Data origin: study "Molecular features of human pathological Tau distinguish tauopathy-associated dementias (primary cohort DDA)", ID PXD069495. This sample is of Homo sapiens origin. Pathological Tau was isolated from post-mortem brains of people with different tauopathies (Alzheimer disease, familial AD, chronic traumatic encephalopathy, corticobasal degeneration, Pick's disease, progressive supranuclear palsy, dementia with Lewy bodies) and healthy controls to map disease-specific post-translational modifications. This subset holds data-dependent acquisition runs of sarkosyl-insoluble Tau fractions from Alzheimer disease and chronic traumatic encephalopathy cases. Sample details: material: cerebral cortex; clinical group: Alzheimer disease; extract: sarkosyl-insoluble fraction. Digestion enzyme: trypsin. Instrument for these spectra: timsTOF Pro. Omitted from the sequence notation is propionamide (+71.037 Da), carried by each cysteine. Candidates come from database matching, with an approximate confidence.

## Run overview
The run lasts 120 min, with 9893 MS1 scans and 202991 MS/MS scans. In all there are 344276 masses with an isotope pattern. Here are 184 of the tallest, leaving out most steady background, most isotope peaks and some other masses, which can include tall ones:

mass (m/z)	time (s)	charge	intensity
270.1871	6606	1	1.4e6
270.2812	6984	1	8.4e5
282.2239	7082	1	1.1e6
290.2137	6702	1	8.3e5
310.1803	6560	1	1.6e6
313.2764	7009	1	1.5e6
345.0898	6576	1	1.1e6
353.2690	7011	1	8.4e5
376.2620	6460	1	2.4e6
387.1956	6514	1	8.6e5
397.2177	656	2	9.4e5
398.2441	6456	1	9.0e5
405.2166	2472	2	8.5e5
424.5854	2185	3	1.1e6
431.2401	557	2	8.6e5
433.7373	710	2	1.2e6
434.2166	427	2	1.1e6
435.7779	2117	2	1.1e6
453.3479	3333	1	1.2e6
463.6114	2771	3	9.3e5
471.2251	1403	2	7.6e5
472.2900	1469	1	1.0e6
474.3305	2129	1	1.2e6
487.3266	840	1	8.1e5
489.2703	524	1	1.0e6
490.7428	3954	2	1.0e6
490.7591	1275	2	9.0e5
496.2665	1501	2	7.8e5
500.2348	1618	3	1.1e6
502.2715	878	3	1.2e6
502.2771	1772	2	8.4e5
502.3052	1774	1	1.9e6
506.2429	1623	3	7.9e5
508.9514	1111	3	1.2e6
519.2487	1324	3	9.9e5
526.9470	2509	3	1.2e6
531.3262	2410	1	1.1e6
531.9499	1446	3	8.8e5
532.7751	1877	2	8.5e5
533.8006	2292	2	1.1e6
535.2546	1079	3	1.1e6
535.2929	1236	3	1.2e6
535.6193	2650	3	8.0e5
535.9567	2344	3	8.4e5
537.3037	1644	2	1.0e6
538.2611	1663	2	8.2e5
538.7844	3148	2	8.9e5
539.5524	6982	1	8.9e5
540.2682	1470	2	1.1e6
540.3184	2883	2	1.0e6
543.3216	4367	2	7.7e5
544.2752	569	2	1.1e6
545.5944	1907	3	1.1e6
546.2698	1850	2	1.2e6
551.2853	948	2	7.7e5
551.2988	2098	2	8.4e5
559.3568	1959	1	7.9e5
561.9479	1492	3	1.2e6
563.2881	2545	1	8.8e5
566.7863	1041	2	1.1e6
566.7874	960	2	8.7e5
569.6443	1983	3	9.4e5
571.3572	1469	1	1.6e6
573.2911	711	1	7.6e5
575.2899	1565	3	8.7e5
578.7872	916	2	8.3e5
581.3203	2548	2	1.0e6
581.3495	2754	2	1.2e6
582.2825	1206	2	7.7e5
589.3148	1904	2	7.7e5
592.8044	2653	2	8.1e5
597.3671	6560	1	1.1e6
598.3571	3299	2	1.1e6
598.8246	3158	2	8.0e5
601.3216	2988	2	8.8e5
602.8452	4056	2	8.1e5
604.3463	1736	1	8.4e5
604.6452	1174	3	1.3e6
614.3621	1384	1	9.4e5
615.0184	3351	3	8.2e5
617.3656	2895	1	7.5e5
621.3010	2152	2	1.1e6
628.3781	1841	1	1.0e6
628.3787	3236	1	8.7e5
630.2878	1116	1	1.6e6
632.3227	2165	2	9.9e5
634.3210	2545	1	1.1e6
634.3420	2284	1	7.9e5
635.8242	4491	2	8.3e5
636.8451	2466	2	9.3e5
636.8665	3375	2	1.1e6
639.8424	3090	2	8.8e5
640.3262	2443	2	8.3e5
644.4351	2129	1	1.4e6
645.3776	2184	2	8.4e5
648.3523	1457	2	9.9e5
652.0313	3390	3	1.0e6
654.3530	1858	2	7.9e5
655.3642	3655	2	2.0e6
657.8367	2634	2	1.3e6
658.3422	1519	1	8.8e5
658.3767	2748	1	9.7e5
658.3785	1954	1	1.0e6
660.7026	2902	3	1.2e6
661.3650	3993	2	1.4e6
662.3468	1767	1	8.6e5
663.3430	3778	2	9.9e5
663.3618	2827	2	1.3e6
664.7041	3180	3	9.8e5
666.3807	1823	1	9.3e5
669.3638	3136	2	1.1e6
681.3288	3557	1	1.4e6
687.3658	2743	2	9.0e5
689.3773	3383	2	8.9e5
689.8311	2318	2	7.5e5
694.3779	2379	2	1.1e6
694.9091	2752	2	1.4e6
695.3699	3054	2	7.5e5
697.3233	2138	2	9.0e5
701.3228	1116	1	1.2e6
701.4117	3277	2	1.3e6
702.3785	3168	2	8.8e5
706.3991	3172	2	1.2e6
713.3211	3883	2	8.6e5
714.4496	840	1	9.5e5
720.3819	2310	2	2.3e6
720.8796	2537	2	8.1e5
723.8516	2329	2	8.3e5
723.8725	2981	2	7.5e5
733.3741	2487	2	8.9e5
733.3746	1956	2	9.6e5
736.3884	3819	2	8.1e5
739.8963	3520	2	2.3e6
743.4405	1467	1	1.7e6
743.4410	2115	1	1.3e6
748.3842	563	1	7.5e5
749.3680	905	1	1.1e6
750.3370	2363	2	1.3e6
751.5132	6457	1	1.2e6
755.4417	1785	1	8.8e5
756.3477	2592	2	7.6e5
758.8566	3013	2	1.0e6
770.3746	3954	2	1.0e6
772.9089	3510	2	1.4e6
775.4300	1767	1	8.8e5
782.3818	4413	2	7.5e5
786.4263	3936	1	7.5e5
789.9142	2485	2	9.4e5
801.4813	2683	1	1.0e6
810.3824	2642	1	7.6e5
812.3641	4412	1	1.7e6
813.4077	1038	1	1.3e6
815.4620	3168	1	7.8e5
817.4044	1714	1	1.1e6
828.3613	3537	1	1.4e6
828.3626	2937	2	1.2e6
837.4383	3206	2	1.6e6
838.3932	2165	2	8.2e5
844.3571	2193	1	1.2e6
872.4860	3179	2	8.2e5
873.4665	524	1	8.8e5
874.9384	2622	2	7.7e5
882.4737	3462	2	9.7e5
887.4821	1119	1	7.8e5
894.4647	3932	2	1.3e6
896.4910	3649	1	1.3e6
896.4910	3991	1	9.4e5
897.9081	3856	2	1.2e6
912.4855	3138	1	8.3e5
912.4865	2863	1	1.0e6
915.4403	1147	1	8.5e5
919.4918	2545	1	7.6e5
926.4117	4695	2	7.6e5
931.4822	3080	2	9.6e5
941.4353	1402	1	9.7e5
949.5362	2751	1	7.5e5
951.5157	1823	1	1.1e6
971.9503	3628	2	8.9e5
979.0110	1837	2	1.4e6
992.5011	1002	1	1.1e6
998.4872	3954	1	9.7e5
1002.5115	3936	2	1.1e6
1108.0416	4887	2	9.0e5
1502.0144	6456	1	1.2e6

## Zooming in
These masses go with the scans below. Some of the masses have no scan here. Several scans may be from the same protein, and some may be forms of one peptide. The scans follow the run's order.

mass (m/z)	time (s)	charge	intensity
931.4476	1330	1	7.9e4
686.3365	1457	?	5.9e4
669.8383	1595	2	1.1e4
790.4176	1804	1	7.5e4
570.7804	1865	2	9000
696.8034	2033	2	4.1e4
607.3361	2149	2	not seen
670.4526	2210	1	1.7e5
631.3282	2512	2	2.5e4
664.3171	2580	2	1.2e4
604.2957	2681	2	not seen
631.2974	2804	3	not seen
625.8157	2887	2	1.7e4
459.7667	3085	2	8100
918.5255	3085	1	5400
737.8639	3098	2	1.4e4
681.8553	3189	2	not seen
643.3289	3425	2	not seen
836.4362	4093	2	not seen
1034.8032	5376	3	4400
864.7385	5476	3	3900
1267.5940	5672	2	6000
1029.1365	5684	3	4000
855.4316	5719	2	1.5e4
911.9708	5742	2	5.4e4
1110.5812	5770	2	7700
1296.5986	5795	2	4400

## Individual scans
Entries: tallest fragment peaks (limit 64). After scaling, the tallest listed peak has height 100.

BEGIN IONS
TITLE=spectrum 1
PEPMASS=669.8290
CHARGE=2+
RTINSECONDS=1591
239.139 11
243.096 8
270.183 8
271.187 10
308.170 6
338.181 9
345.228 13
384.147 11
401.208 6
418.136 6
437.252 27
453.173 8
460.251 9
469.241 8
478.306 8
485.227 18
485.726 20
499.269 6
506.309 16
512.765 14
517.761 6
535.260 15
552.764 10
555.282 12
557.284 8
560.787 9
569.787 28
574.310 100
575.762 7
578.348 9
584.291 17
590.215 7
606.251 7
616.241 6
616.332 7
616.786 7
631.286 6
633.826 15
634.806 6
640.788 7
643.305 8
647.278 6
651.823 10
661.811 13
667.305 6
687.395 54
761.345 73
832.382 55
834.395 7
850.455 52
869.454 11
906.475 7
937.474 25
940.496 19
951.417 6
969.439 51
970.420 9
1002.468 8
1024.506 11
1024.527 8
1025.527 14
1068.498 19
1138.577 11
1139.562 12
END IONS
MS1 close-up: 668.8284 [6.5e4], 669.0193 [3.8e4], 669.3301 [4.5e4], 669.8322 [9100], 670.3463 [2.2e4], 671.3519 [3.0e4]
Best match: AENSSYIHVYR (near certain, 99%)
Protein: Protein kinase C and casein kinase substrate in neurons protein 1 (PACSIN1, Q9BY11)
Peak labels: 338.181 is y2, 437.252 is y3, 574.310 is y4, 687.395 is y5, 850.455 is y6, 937.474 is y7, 469.241 is y7^2, 1024.527 is y8, 512.765 is y8^2, 1138.577 is y9, 569.787 is y9^2, 557.284 is y4-NH3, 460.251 is y7-H2O^2, 560.787 is y9-H2O^2, 384.147 is b4-H2O

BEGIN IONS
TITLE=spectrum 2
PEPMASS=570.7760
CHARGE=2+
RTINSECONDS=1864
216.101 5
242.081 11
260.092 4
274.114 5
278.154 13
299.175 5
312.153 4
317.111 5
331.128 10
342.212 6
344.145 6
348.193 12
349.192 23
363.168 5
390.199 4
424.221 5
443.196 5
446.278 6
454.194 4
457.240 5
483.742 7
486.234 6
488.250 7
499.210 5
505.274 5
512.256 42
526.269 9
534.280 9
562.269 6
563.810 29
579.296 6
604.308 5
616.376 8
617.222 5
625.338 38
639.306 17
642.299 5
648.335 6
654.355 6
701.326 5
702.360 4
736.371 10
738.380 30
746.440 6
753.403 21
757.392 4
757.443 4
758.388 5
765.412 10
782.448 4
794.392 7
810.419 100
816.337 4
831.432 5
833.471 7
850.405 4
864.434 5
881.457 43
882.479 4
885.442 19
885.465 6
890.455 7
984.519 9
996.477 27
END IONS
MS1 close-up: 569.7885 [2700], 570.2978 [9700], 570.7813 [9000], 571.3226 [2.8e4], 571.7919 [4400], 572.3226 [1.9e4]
Best match: GSDAGQLYAMK (near certain, 99%)
Protein: Ribosomal protein S6 kinase alpha-2 (RPS6KA2, Q15349)
Peak labels: 278.154 is y2, 349.192 is y3, 512.256 is y4, 625.338 is y5, 753.403 is y6, 810.419 is y7, 881.457 is y8, 996.477 is y9, 260.092 is b3, 331.128 is b4, 736.371 is y6-NH3, 864.434 is y8-NH3, 242.081 is b3-H2O, 562.269 is precursor-NH3^2, 348.193 is int. LYA

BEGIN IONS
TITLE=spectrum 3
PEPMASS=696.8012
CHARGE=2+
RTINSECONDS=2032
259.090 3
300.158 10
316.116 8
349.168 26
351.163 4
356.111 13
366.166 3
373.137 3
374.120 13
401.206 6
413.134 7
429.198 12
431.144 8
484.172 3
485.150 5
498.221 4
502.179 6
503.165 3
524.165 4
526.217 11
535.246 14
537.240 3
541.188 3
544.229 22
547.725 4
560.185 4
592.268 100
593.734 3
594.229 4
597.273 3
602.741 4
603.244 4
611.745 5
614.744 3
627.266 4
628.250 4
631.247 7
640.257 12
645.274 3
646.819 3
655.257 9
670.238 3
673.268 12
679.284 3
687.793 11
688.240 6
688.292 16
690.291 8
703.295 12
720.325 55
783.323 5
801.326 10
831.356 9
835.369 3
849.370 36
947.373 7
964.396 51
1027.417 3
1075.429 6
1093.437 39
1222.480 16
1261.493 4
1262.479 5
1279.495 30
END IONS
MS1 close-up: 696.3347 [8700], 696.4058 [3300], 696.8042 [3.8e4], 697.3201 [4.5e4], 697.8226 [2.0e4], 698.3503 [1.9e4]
Best match: LGEEDEQGWCR (near certain, 99%)
Protein: Protein kinase C and casein kinase substrate in neurons protein 1 (PACSIN1, Q9BY11)
Peak labels: 349.168 is y2, 535.246 is y3, 592.268 is y4, 720.325 is y5, 849.370 is y6, 964.396 is y7, 1093.437 is y8, 1222.480 is y9, 611.745 is y9^2, 1279.495 is y10, 640.257 is y10^2, 300.158 is b3, 429.198 is b4, 544.229 is b5, 673.268 is b6, 801.326 is b7, 703.295 is y5-NH3, 831.356 is y6-H2O, 947.373 is y7-NH3, 1075.429 is y8-H2O, 602.741 is y9-H2O^2, 1261.493 is y10-H2O, 1262.479 is y10-NH3, 631.247 is y10-H2O^2, 526.217 is b5-H2O, 655.257 is b6-H2O, 783.323 is b7-H2O, 401.206 is a4, 645.274 is a6, 687.793 is precursor-H2O^2, 688.292 is precursor-NH3^2, 316.116 is int. GEE, 356.111 is int. EED-H2O, 373.137 is int. DEQ, 374.120 is int. EED, 431.144 is int. GEED, 502.179 is int. EDEQ, 503.165 is int. EEDE, 603.244 is y9-H2O^2 13C

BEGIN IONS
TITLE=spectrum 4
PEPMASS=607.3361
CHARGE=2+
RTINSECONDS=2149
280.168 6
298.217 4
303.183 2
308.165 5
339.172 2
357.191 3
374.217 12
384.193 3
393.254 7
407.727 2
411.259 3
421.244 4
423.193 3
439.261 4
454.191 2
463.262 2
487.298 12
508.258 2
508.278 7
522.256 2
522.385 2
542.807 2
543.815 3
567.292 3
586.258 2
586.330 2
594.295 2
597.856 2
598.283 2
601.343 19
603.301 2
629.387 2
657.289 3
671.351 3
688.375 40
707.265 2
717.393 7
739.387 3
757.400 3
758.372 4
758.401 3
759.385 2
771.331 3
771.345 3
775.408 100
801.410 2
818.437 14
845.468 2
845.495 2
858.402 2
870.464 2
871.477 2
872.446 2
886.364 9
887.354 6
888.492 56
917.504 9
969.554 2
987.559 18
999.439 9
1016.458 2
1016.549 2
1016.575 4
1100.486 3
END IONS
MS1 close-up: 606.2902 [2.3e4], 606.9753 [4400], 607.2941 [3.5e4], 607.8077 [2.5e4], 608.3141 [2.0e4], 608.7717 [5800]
Best match: EPVLSSNLAQR (near certain, 99%)
Protein: Ribosomal protein S6 kinase alpha-2 (RPS6KA2, Q15349)
Peak labels: 303.183 is y2, 374.217 is y3, 487.298 is y4, 601.343 is y5, 688.375 is y6, 775.408 is y7, 888.492 is y8, 987.559 is y9, 542.807 is y10^2, 439.261 is b4, 357.191 is y3-NH3, 671.351 is y6-NH3, 757.400 is y7-H2O, 758.372 is y7-NH3, 871.477 is y8-NH3, 969.554 is y9-H2O, 308.165 is b3-H2O, 421.244 is b4-H2O, 508.278 is b5-H2O, 411.259 is a4

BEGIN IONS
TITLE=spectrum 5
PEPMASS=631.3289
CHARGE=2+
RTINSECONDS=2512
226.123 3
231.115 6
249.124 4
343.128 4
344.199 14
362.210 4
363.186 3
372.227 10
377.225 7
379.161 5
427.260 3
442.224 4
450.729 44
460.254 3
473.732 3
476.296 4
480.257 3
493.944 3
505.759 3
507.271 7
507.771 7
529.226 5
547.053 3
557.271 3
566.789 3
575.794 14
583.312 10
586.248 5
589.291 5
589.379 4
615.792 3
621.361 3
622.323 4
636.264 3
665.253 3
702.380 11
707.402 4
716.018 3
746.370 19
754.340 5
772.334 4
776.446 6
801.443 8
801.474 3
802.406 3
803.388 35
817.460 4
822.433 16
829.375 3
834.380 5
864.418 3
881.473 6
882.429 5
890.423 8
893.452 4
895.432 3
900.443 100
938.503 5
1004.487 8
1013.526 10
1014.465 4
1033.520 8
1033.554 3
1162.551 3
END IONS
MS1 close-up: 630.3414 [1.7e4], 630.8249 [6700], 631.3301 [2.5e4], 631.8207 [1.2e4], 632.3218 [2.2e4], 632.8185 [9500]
Best match: FTLPGSGTEGPAK (very likely, 90%)
Protein: Protein rogdi homolog (ROGDI, Q9GZN7)
Peak labels: 372.227 is y4, 746.370 is y8, 803.388 is y9, 900.443 is y10, 450.729 is y10^2, 1013.526 is y11, 507.271 is y11^2, 249.124 is b2, 362.210 is b3, 890.423 is b9, 882.429 is y10-H2O, 231.115 is b2-H2O, 344.199 is b3-H2O, 622.323 is precursor-H2O^2, 529.226 is int. PGSGTE, 507.771 is y11^2 13C

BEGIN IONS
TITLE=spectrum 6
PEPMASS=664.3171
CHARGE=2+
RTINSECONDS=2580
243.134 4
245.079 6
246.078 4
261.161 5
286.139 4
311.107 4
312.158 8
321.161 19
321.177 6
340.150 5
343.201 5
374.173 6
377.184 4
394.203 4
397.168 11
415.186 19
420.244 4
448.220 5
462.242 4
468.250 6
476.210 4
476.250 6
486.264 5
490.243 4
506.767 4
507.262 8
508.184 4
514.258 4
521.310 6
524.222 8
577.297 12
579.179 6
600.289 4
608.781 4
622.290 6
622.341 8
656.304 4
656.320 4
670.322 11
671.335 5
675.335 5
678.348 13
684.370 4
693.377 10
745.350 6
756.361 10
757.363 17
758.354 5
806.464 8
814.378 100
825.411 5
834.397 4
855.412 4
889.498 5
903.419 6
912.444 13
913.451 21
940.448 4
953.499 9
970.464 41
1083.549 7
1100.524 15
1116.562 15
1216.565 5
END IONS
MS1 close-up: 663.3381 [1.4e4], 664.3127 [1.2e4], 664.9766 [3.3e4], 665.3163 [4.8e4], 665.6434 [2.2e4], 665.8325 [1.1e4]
Best match: EDIGVGSYSVCK (near certain, 99%)
Protein: Ribosomal protein S6 kinase alpha-2 (RPS6KA2, Q15349) (or a close relative)
Peak labels: 321.161 is y2, 507.262 is y4, 670.322 is y5, 757.363 is y6, 814.378 is y7, 913.451 is y8, 970.464 is y9, 1083.549 is y10, 245.079 is b2, 415.186 is b4, 514.258 is b5, 490.243 is y4-NH3, 448.220 is y8-H2O^2, 340.150 is b3-H2O, 397.168 is b4-H2O, 286.139 is int. DIG, 524.222 is int. YSVC

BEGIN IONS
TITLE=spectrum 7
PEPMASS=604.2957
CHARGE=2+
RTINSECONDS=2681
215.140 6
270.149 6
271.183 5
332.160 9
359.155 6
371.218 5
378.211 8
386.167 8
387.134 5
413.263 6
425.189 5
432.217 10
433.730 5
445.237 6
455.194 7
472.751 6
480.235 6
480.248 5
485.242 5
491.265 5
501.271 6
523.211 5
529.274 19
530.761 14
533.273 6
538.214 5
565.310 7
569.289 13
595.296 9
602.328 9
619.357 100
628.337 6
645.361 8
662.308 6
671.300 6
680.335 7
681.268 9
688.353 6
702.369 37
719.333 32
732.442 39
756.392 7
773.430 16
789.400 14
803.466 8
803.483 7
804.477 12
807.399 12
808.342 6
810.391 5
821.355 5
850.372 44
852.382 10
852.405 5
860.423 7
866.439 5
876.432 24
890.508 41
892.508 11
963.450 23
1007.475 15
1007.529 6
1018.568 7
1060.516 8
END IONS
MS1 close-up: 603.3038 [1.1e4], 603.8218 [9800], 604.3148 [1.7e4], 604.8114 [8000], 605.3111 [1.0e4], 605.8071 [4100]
Best match: FPLMGETQER (near certain, 99%)
Protein: PH and SEC7 domain-containing protein 2 (PSD2, Q9BQI7)
Peak labels: 432.217 is y3, 533.273 is y4, 662.308 is y5, 719.333 is y6, 850.372 is y7, 963.450 is y8, 1060.516 is y9, 530.761 is y9^2, 595.296 is precursor-H2O^2

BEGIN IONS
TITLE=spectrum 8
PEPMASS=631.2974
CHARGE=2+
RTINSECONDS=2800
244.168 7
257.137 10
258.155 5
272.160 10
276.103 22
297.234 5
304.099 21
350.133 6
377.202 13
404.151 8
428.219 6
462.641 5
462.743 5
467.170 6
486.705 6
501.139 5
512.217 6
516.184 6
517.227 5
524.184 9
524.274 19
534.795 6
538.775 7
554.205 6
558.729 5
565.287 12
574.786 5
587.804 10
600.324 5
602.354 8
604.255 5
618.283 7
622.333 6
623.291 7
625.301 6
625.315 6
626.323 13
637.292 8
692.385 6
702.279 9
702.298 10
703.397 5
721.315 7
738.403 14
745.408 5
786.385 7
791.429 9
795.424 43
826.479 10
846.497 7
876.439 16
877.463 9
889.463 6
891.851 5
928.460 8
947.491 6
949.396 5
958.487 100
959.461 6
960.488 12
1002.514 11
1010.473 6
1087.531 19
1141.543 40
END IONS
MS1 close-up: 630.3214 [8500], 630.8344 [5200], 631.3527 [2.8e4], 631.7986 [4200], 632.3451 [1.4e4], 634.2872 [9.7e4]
Best match: CEYGLTFTEK (near certain, 99%)
Protein: Non-selective voltage-gated ion channel VDAC2 (VDAC2, P45880)
Peak labels: 377.202 is y3, 524.274 is y4, 625.315 is y5, 738.403 is y6, 795.424 is y7, 958.487 is y8, 1087.531 is y9, 304.099 is b2, 524.184 is b4, 276.103 is a2, 272.160 is int. GLT, 350.133 is int. EYG

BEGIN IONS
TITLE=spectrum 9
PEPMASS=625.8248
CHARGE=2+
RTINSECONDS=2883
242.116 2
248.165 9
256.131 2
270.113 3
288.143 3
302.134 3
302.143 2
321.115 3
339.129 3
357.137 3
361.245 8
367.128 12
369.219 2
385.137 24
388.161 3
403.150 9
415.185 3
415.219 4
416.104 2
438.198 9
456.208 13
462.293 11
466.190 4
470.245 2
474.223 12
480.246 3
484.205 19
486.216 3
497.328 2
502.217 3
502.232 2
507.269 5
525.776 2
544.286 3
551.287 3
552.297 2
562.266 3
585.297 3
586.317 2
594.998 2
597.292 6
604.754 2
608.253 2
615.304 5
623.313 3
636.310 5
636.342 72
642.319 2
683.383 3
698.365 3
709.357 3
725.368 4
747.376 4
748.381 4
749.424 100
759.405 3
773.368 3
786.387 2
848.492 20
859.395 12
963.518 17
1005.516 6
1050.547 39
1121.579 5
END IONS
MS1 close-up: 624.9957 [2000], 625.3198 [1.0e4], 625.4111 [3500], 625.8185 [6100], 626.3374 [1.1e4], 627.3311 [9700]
Best match: EASDVLCTITK (near certain, 99%)
Protein: Ribosomal protein S6 kinase alpha-2 (RPS6KA2, Q15349)
Peak labels: 248.165 is y2, 361.245 is y3, 462.293 is y4, 636.342 is y5, 749.424 is y6, 848.492 is y7, 963.518 is y8, 1050.547 is y9, 525.776 is y9^2, 1121.579 is y10, 403.150 is b4, 502.217 is b5, 615.304 is b6, 552.297 is y10-H2O^2, 270.113 is b3-H2O, 385.137 is b4-H2O, 484.205 is b5-H2O, 597.292 is b6-H2O, 474.223 is a5, 302.134 is int. SDV, 415.219 is int. SDVL, 502.232 is int. DVLC

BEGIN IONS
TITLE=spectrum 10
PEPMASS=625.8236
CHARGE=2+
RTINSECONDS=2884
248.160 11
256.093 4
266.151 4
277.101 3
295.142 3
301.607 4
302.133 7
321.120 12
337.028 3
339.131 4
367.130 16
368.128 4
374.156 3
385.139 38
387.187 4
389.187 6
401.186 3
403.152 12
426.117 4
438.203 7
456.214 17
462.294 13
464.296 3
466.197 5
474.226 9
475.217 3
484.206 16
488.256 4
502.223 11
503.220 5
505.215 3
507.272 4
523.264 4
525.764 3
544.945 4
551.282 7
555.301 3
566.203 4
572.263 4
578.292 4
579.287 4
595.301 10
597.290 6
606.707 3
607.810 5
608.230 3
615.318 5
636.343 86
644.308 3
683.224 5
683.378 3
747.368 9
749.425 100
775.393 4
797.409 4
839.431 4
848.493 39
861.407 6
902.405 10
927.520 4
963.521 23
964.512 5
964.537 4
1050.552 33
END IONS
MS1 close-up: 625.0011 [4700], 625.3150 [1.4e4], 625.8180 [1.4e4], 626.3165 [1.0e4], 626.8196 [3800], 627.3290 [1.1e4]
The same precursor as scan 9 and at about the same time. Shared peaks include that scan's y2, y4, y5, y6, y7, y8 and y9.
Best match: EASDVLCTITK (near certain, 99%)
Protein: Ribosomal protein S6 kinase alpha-2 (RPS6KA2, Q15349)
Peak labels: 248.160 is y2, 462.294 is y4, 636.343 is y5, 749.425 is y6, 848.493 is y7, 963.521 is y8, 1050.552 is y9, 385.139 is b4-H2O, 484.206 is b5-H2O, 597.290 is b6-H2O, 302.133 is int. SDV, 389.187 is int. LCT, 488.256 is int. VLCT

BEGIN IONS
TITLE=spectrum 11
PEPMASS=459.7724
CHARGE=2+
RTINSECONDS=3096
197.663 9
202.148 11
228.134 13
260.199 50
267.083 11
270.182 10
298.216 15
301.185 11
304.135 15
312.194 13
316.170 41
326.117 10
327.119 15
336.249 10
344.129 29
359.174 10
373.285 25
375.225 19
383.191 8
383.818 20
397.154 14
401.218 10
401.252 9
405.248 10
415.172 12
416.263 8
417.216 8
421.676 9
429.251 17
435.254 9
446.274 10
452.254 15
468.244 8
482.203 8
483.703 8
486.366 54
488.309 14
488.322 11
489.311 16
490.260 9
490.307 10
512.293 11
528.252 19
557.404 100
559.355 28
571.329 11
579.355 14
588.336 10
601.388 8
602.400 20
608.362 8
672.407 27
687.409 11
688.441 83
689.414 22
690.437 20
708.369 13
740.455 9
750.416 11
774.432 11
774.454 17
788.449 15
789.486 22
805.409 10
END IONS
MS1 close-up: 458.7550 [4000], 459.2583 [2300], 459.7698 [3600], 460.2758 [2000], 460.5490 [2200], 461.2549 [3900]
Best match: ETMALILK (near certain, 98%)
Protein: Ribosomal protein S6 kinase alpha-2 (RPS6KA2, Q15349)
Peak labels: 260.199 is y2, 373.285 is y3, 486.366 is y4, 557.404 is y5, 688.441 is y6, 789.486 is y7, 344.129 is b3-H2O, 415.172 is b4-H2O, 528.252 is b5-H2O, 304.135 is int. TMA, 316.170 is int. MAL, 417.216 is int. TMAL, 429.251 is int. MALI

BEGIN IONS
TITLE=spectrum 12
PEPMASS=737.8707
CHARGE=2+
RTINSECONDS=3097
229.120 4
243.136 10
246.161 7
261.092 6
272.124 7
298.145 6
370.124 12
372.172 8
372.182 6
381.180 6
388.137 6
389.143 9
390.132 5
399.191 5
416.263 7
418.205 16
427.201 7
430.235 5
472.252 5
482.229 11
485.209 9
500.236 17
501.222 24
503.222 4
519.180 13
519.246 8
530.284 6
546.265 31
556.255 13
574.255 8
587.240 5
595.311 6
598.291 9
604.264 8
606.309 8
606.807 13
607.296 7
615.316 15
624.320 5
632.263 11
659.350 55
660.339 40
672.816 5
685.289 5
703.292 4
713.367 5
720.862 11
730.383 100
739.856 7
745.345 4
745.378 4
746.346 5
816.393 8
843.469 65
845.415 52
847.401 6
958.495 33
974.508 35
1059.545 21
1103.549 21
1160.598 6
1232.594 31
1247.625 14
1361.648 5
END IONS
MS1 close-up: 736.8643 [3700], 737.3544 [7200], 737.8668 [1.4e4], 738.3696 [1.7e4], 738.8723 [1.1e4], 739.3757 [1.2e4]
Best match: IEEEMLALQNER (near certain, 99%)
Protein: Serine/threonine-protein kinase TAO1 (TAOK1, Q7L7X3)
Peak labels: 418.205 is y3, 546.265 is y4, 659.350 is y5, 730.383 is y6, 843.469 is y7, 974.508 is y8, 1103.549 is y9, 1232.594 is y10, 1361.648 is y11, 243.136 is b2, 372.172 is b3, 501.222 is b4, 632.263 is b5, 745.345 is b6, 816.393 is b7, 713.367 is y6-NH3, 672.816 is y11-NH3^2, 604.264 is a5, 261.092 is int. EM, 370.124 is int. EEE-H2O, 388.137 is int. EEE, 390.132 is int. EEM, 519.180 is int. EEEM

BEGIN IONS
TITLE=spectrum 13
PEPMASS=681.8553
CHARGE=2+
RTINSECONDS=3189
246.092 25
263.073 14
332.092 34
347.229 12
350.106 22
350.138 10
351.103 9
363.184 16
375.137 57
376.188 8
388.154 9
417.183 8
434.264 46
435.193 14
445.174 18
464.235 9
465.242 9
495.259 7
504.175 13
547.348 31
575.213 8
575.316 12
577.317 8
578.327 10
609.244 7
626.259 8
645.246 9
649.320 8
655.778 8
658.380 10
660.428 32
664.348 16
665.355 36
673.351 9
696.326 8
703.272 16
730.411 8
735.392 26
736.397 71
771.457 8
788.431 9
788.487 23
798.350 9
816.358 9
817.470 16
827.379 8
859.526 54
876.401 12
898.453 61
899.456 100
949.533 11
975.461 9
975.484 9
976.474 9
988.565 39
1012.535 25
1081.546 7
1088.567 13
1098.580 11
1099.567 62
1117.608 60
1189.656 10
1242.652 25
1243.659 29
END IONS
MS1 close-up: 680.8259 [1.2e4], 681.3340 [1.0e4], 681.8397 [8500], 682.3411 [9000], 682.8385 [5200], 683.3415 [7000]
Best match: CAEEAQLISSLK (near certain, 99%)
Protein: Epidermal growth factor receptor substrate 15 (EPS15, P42566)
Peak labels: 347.229 is y3, 434.264 is y4, 547.348 is y5, 660.428 is y6, 788.487 is y7, 859.526 is y8, 988.565 is y9, 1117.608 is y10, 246.092 is b2, 375.137 is b3, 504.175 is b4, 575.213 is b5, 703.272 is b6, 816.358 is b7, 771.457 is y7-NH3, 798.350 is b7-H2O
Likely co-fragmented peptide: DM[Oxidation]SLYASLTSEK/2 at m/z 680.82, with 464.235 is y4, 577.317 is y5, 664.348 is y6, 735.392 is y7, 898.453 is y8

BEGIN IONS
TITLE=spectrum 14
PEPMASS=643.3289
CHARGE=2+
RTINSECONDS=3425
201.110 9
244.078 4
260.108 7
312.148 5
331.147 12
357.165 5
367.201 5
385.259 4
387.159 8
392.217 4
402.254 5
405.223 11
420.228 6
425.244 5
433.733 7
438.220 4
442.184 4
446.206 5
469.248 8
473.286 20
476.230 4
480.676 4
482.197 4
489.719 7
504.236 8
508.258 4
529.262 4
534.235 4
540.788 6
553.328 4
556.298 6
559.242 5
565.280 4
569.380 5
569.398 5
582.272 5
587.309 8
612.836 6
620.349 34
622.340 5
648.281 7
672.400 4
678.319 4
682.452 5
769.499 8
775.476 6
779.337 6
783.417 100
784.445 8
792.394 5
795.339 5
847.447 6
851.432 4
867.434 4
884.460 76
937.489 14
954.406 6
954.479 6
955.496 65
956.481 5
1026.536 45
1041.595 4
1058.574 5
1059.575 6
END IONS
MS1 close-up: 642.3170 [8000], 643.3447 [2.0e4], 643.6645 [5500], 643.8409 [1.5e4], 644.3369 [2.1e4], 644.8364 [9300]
Best match: GAMAATYFALNR (near certain, 99%)
Protein: Ribosomal protein S6 kinase alpha-2 (RPS6KA2, Q15349)
Peak labels: 473.286 is y4, 620.349 is y5, 783.417 is y6, 392.217 is y6^2, 884.460 is y7, 955.496 is y8, 1026.536 is y9, 260.108 is b3, 331.147 is b4, 867.434 is y7-NH3, 433.733 is y7-H2O^2, 937.489 is y8-H2O, 469.248 is y8-H2O^2, 648.281 is b7-H2O, 795.339 is b8-H2O

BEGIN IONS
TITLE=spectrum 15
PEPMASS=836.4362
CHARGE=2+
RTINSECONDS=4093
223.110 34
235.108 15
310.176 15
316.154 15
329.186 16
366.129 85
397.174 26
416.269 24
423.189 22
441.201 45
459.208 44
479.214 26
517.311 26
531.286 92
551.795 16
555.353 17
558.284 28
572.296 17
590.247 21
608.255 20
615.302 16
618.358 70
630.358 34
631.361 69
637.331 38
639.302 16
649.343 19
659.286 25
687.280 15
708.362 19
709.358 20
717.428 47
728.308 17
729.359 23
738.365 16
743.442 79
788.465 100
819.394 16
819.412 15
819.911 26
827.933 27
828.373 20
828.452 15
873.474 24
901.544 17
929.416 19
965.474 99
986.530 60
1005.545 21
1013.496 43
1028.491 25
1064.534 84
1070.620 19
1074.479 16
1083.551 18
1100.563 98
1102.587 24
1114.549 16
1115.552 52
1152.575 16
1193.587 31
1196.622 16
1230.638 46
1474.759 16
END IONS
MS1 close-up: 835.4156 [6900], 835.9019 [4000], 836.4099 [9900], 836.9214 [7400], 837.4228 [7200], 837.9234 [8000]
Best match: ELDTLNNEIVDLQR (near certain, 99%)
Protein: Epidermal growth factor receptor substrate 15 (EPS15, P42566)
Peak labels: 416.269 is y3, 531.286 is y4, 630.358 is y5, 743.442 is y6, 986.530 is y8, 1100.563 is y9, 459.208 is b4, 572.296 is b5, 929.416 is b8, 1083.551 is y9-NH3, 1196.622 is y10-NH3, 649.343 is y11-NH3^2, 441.201 is b4-H2O, 827.933 is precursor-NH3^2

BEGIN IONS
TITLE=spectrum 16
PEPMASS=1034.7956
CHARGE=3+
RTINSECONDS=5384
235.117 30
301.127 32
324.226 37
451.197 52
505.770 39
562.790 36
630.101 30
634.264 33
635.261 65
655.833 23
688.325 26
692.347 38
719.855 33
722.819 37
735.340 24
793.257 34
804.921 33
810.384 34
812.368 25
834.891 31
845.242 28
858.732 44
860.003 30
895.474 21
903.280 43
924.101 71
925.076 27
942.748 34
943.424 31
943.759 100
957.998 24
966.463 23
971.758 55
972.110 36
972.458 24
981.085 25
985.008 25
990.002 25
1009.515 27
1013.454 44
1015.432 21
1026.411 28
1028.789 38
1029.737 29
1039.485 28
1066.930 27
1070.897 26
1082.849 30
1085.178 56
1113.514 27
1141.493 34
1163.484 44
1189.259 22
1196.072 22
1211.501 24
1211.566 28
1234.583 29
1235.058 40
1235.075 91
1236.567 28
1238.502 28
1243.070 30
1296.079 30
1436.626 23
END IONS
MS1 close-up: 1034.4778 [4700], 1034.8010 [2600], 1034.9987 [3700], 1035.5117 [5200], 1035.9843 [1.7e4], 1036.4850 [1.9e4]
Best match: STSGP[Oxidation]GMPMNWPQFEEWN[Deamidated]PDLPHTTTK (long shot, 20%); or STSGPGM[Oxidation]PMN[Deamidated]WPQFEEWNPDLPHTTTK (long shot, 15%); or STSGPGM[Oxidation]PMNWPQFEEWN[Deamidated]PDLPHTTTK (long shot, 5%)
Protein: Protein kinase C and casein kinase substrate in neurons protein 1 (PACSIN1, Q9BY11), if the peptide is right
Peak labels (top candidate): 1009.515 is y9, 562.790 is y10^2, 655.833 is y11^2, 1235.058 is y20^2, 1028.789 is precursor-H2O^3

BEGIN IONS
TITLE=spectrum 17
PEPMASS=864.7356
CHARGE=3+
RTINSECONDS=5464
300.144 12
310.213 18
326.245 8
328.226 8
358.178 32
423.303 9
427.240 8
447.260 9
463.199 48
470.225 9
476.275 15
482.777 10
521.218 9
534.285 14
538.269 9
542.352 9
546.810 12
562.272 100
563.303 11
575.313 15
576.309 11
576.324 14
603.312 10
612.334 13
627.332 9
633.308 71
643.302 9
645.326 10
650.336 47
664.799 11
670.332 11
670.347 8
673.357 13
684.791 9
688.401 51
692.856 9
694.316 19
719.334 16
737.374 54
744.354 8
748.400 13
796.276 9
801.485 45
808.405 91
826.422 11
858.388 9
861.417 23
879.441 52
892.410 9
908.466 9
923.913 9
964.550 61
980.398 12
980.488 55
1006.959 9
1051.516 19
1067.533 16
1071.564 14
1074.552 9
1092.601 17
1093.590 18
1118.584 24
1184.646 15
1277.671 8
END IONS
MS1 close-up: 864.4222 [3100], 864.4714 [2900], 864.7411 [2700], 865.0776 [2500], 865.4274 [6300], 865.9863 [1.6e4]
Best match: LCYVALDFEQEMATVASSSSLEK (very likely, 90%)
Protein: POTE ankyrin domain family member F (POTEF, A5A3E0)
Peak labels: 476.275 is y4, 563.303 is y5, 650.336 is y6, 737.374 is y7, 808.405 is y8, 670.332 is y13^2, 633.308 is y6-NH3
Likely co-fragmented peptide: IITITGTQDQIQNAQYLLQNSVK/3 at m/z 863.80, with 328.226 is b3, 447.260 is y4, 575.313 is y5, 688.401 is y6, 801.485 is y7, 964.550 is y8

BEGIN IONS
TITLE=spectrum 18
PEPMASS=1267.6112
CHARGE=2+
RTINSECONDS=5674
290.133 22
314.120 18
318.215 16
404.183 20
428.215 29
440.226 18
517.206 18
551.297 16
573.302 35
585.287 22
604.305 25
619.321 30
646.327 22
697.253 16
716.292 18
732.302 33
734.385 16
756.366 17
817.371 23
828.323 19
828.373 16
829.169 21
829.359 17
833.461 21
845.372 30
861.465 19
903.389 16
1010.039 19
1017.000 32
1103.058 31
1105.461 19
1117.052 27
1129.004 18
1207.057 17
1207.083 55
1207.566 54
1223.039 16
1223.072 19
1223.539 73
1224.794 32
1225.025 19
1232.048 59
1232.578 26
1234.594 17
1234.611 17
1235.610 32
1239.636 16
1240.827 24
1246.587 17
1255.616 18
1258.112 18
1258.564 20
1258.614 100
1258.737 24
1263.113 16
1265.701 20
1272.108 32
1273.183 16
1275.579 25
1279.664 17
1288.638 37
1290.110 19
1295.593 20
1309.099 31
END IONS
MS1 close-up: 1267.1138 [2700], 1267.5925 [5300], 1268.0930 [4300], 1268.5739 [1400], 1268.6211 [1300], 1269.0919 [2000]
Best match: unknown

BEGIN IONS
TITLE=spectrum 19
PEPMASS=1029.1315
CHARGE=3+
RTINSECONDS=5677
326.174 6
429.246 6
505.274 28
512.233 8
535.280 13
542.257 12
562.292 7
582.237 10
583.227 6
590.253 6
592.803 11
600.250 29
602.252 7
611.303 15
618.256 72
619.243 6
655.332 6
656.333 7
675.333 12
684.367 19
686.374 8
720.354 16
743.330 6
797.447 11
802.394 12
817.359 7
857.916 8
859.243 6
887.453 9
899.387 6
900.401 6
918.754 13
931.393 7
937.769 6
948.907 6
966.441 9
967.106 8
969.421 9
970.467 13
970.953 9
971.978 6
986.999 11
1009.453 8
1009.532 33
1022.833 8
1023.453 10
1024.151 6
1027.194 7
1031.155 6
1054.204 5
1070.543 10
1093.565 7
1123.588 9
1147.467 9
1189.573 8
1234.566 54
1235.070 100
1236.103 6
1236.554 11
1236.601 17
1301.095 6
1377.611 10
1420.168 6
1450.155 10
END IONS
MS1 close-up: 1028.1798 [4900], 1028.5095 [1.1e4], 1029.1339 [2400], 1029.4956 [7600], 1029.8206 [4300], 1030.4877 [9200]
Best match: STSGPGMPMNWPQFEEWNPDLPHTTTK (very likely, 90%)
Protein: Protein kinase C and casein kinase substrate in neurons protein 1 (PACSIN1, Q9BY11)
Peak labels: 684.367 is y6, 797.447 is y7, 1009.532 is y9, 505.274 is y9^2, 1123.588 is y10, 562.292 is y10^2, 655.332 is y11^2, 857.916 is y14^2, 970.467 is y16^2, 1234.566 is y20^2, 966.441 is y25^3, 618.256 is b7, 600.250 is b7-H2O, 1023.453 is precursor-NH3^3, 326.174 is int. PDL, 1235.070 is y20^2 13C

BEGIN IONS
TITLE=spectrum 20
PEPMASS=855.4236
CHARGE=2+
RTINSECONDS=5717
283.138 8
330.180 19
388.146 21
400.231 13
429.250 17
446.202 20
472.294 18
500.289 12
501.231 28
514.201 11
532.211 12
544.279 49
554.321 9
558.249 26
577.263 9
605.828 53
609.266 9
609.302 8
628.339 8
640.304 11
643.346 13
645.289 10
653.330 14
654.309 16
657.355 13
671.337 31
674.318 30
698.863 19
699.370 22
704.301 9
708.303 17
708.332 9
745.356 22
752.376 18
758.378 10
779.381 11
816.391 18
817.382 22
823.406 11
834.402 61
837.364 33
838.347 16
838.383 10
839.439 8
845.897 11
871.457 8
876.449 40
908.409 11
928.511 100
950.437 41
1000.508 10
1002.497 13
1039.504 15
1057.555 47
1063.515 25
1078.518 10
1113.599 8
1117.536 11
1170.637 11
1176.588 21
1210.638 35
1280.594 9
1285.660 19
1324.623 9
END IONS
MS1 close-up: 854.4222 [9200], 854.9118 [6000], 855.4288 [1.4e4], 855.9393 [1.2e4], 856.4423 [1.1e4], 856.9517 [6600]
Best match: DSGQLGLYPANYVEAI (very likely, 90%)
Protein: Protein kinase C and casein kinase substrate in neurons protein 1 (PACSIN1, Q9BY11)
Peak labels: 876.449 is y8, 1039.504 is y9, 388.146 is b4, 501.231 is b5, 558.249 is b6, 671.337 is b7, 834.402 is b8, 1002.497 is b10, 653.330 is b7-H2O, 654.309 is b7-NH3, 816.391 is b8-H2O, 817.382 is b8-NH3, 643.346 is a7, 283.138 is int. PAN, 446.202 is int. YPAN, 674.318 is int. PANYVE

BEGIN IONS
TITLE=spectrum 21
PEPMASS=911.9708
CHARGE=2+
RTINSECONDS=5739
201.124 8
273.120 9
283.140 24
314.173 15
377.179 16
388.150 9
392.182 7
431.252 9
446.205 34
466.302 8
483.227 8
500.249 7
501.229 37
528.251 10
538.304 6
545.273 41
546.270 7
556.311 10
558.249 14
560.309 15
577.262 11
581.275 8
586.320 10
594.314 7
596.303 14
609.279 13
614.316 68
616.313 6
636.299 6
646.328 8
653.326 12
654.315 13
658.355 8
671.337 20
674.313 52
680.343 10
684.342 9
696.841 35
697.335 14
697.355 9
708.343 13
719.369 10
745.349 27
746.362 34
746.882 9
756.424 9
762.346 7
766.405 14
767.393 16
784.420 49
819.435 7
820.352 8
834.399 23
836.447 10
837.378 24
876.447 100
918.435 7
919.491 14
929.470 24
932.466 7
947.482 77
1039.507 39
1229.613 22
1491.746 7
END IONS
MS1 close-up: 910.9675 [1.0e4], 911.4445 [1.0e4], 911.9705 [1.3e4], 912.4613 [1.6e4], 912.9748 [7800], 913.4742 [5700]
Against scan 20, this peptide measures about 113.09 Da heavier. Shared peaks include that scan's y8 and y9. Moved by the same mass: scan 20's b4 to 501.229 (b5 here), b5 to 614.316 (b6 here), b6 to 671.337 (b7 here), b7 to 784.420 (b8 here), b8 to 947.482 (b9 here).
Best match: LDSGQLGLYPANYVEAI (near certain, 99%)
Protein: Protein kinase C and casein kinase substrate in neurons protein 1 (PACSIN1, Q9BY11)
Peak labels: 431.252 is y4, 594.314 is y5, 876.447 is y8, 1039.507 is y9, 501.229 is b5, 614.316 is b6, 671.337 is b7, 784.420 is b8, 947.482 is b9, 1229.613 is b12, 1491.746 is b14, 314.173 is y3-H2O, 596.303 is b6-H2O, 653.326 is b7-H2O, 654.315 is b7-NH3, 766.405 is b8-H2O, 767.393 is b8-NH3, 929.470 is b9-H2O, 201.124 is a2, 586.320 is a6, 756.424 is a8, 919.491 is a9, 273.120 is int. SGQ, 283.140 is int. PAN, 377.179 is int. NYV, 392.182 is int. YVE, 446.205 is int. YPAN, 545.273 is int. PANYV, 674.313 is int. PANYVE

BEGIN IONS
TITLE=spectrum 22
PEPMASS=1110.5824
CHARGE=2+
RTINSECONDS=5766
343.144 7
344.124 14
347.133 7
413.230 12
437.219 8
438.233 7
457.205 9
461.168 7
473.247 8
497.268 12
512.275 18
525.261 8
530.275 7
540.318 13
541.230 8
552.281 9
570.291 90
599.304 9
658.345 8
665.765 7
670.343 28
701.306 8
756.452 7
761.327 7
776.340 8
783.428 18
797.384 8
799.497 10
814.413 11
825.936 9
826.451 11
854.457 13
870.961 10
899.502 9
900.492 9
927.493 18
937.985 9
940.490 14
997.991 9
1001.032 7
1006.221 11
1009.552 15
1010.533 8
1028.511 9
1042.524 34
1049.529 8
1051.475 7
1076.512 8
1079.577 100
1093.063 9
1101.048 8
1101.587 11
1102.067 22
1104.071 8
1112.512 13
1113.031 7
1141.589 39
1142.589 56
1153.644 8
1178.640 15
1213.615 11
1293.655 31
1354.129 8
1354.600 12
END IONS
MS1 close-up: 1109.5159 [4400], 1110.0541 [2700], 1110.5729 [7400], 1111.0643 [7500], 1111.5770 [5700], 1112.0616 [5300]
Best match: ILDGGNPFLDVPQALSATTYK (very likely, 90%)
Protein: PH and SEC7 domain-containing protein 2 (PSD2, Q9BQI7)
Peak labels: 512.275 is y4, 670.343 is y6, 783.428 is y7, 854.457 is y8, 1079.577 is y10, 1178.640 is y11, 1293.655 is y12, 825.936 is y15^2, 570.291 is b6, 814.413 is b8, 927.493 is b9, 1042.524 is b10, 1141.589 is b11, 438.233 is b5-H2O, 552.281 is b6-H2O, 797.384 is b8-NH3, 899.502 is a9, 1101.587 is precursor-H2O^2, 1102.067 is precursor-NH3^2, 344.124 is int. DGGN, 1142.589 is b11 13C

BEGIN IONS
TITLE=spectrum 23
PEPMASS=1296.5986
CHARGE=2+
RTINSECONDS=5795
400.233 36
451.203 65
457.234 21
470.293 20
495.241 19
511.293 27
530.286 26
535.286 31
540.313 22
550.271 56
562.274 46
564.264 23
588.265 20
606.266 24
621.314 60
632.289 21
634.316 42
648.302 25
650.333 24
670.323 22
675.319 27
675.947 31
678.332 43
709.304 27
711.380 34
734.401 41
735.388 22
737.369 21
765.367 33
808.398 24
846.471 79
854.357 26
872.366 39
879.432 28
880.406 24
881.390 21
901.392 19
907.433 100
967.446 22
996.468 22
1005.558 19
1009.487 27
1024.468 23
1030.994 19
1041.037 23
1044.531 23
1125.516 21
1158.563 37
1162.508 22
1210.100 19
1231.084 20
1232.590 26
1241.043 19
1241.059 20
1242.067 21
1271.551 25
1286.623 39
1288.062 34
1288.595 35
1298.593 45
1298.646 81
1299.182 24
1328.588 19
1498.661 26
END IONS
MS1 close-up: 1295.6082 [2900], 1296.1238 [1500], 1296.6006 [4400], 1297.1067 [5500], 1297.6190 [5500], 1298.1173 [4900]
Same neutral mass as scan 17, at another charge, but 6 min later. Recurring here: that scan's y6, y7, y8 and y13^2.
Best match: LCYVALDFEQEMATVASSSSLEK (very likely, 90%)
Protein: POTE ankyrin domain family member F (POTEF, A5A3E0)
Peak labels: 650.333 is y6, 737.369 is y7, 808.398 is y8, 670.323 is y13^2, 451.203 is b3, 550.271 is b4, 621.314 is b5, 734.401 is b6, 996.468 is b8, 1125.516 is b9, 1231.084 is y22-H2O^2

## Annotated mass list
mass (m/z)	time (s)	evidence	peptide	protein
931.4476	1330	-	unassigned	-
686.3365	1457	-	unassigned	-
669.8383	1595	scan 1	AENSSYIHVYR	PACSIN1
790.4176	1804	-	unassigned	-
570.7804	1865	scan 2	GSDAGQLYAMK	RPS6KA2
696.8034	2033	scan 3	LGEEDEQGWCR	PACSIN1
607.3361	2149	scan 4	EPVLSSNLAQR	RPS6KA2
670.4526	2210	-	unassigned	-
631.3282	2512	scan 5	FTLPGSGTEGPAK	ROGDI
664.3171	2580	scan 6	EDIGVGSYSVCK	RPS6KA2 (or a close relative)
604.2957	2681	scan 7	FPLMGETQER	PSD2
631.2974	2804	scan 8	CEYGLTFTEK	VDAC2
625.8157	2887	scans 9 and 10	EASDVLCTITK	RPS6KA2
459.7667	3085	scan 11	ETMALILK	RPS6KA2
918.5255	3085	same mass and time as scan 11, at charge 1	ETMALILK	RPS6KA2
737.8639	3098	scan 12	IEEEMLALQNER	TAOK1
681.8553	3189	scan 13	CAEEAQLISSLK	EPS15
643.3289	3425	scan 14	GAMAATYFALNR	RPS6KA2
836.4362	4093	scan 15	ELDTLNNEIVDLQR	EPS15
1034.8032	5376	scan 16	STSGP[Oxidation]GMPMNWPQFEEWN[Deamidated]PDLPHTTTK (only a guess)	PACSIN1, if the peptide is right
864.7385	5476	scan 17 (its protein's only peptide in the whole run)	LCYVALDFEQEMATVASSSSLEK	POTEF (rests on one peptide)
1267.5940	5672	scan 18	unassigned	-
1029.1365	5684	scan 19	STSGPGMPMNWPQFEEWNPDLPHTTTK	PACSIN1
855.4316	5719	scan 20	DSGQLGLYPANYVEAI	PACSIN1
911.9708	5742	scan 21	LDSGQLGLYPANYVEAI	PACSIN1
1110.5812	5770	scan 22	ILDGGNPFLDVPQALSATTYK	PSD2
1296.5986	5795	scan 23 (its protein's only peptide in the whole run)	LCYVALDFEQEMATVASSSSLEK	POTEF (rests on one peptide)

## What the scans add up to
- Scans 1, 3, 19, 20 and 21: 5 peptides of Protein kinase C and casein kinase substrate in neurons protein 1 (PACSIN1, Q9BY11). These scans cover residues 259-269, 289-315, 415-425 and 428-444 of its 444 residues. Scan 16 may belong here too.
- Scans 2, 4, 6, 9, 10, 11 and 14: 6 peptides of Ribosomal protein S6 kinase alpha-2 (RPS6KA2, Q15349). These scans cover residues 81-91, 266-273, 419-430, 508-518, 693-704 and 712-722 of its 733 residues. 1 of the peptides could also come from a close relative.
- Scans 7 and 22: 2 peptides of PH and SEC7 domain-containing protein 2 (PSD2, Q9BQI7). These scans cover residues 372-381 and 495-515 of its 771 residues.
- Scans 13 and 15: 2 peptides of Epidermal growth factor receptor substrate 15 (EPS15, P42566). These scans cover residues 334-347 and 419-430 of its 896 residues.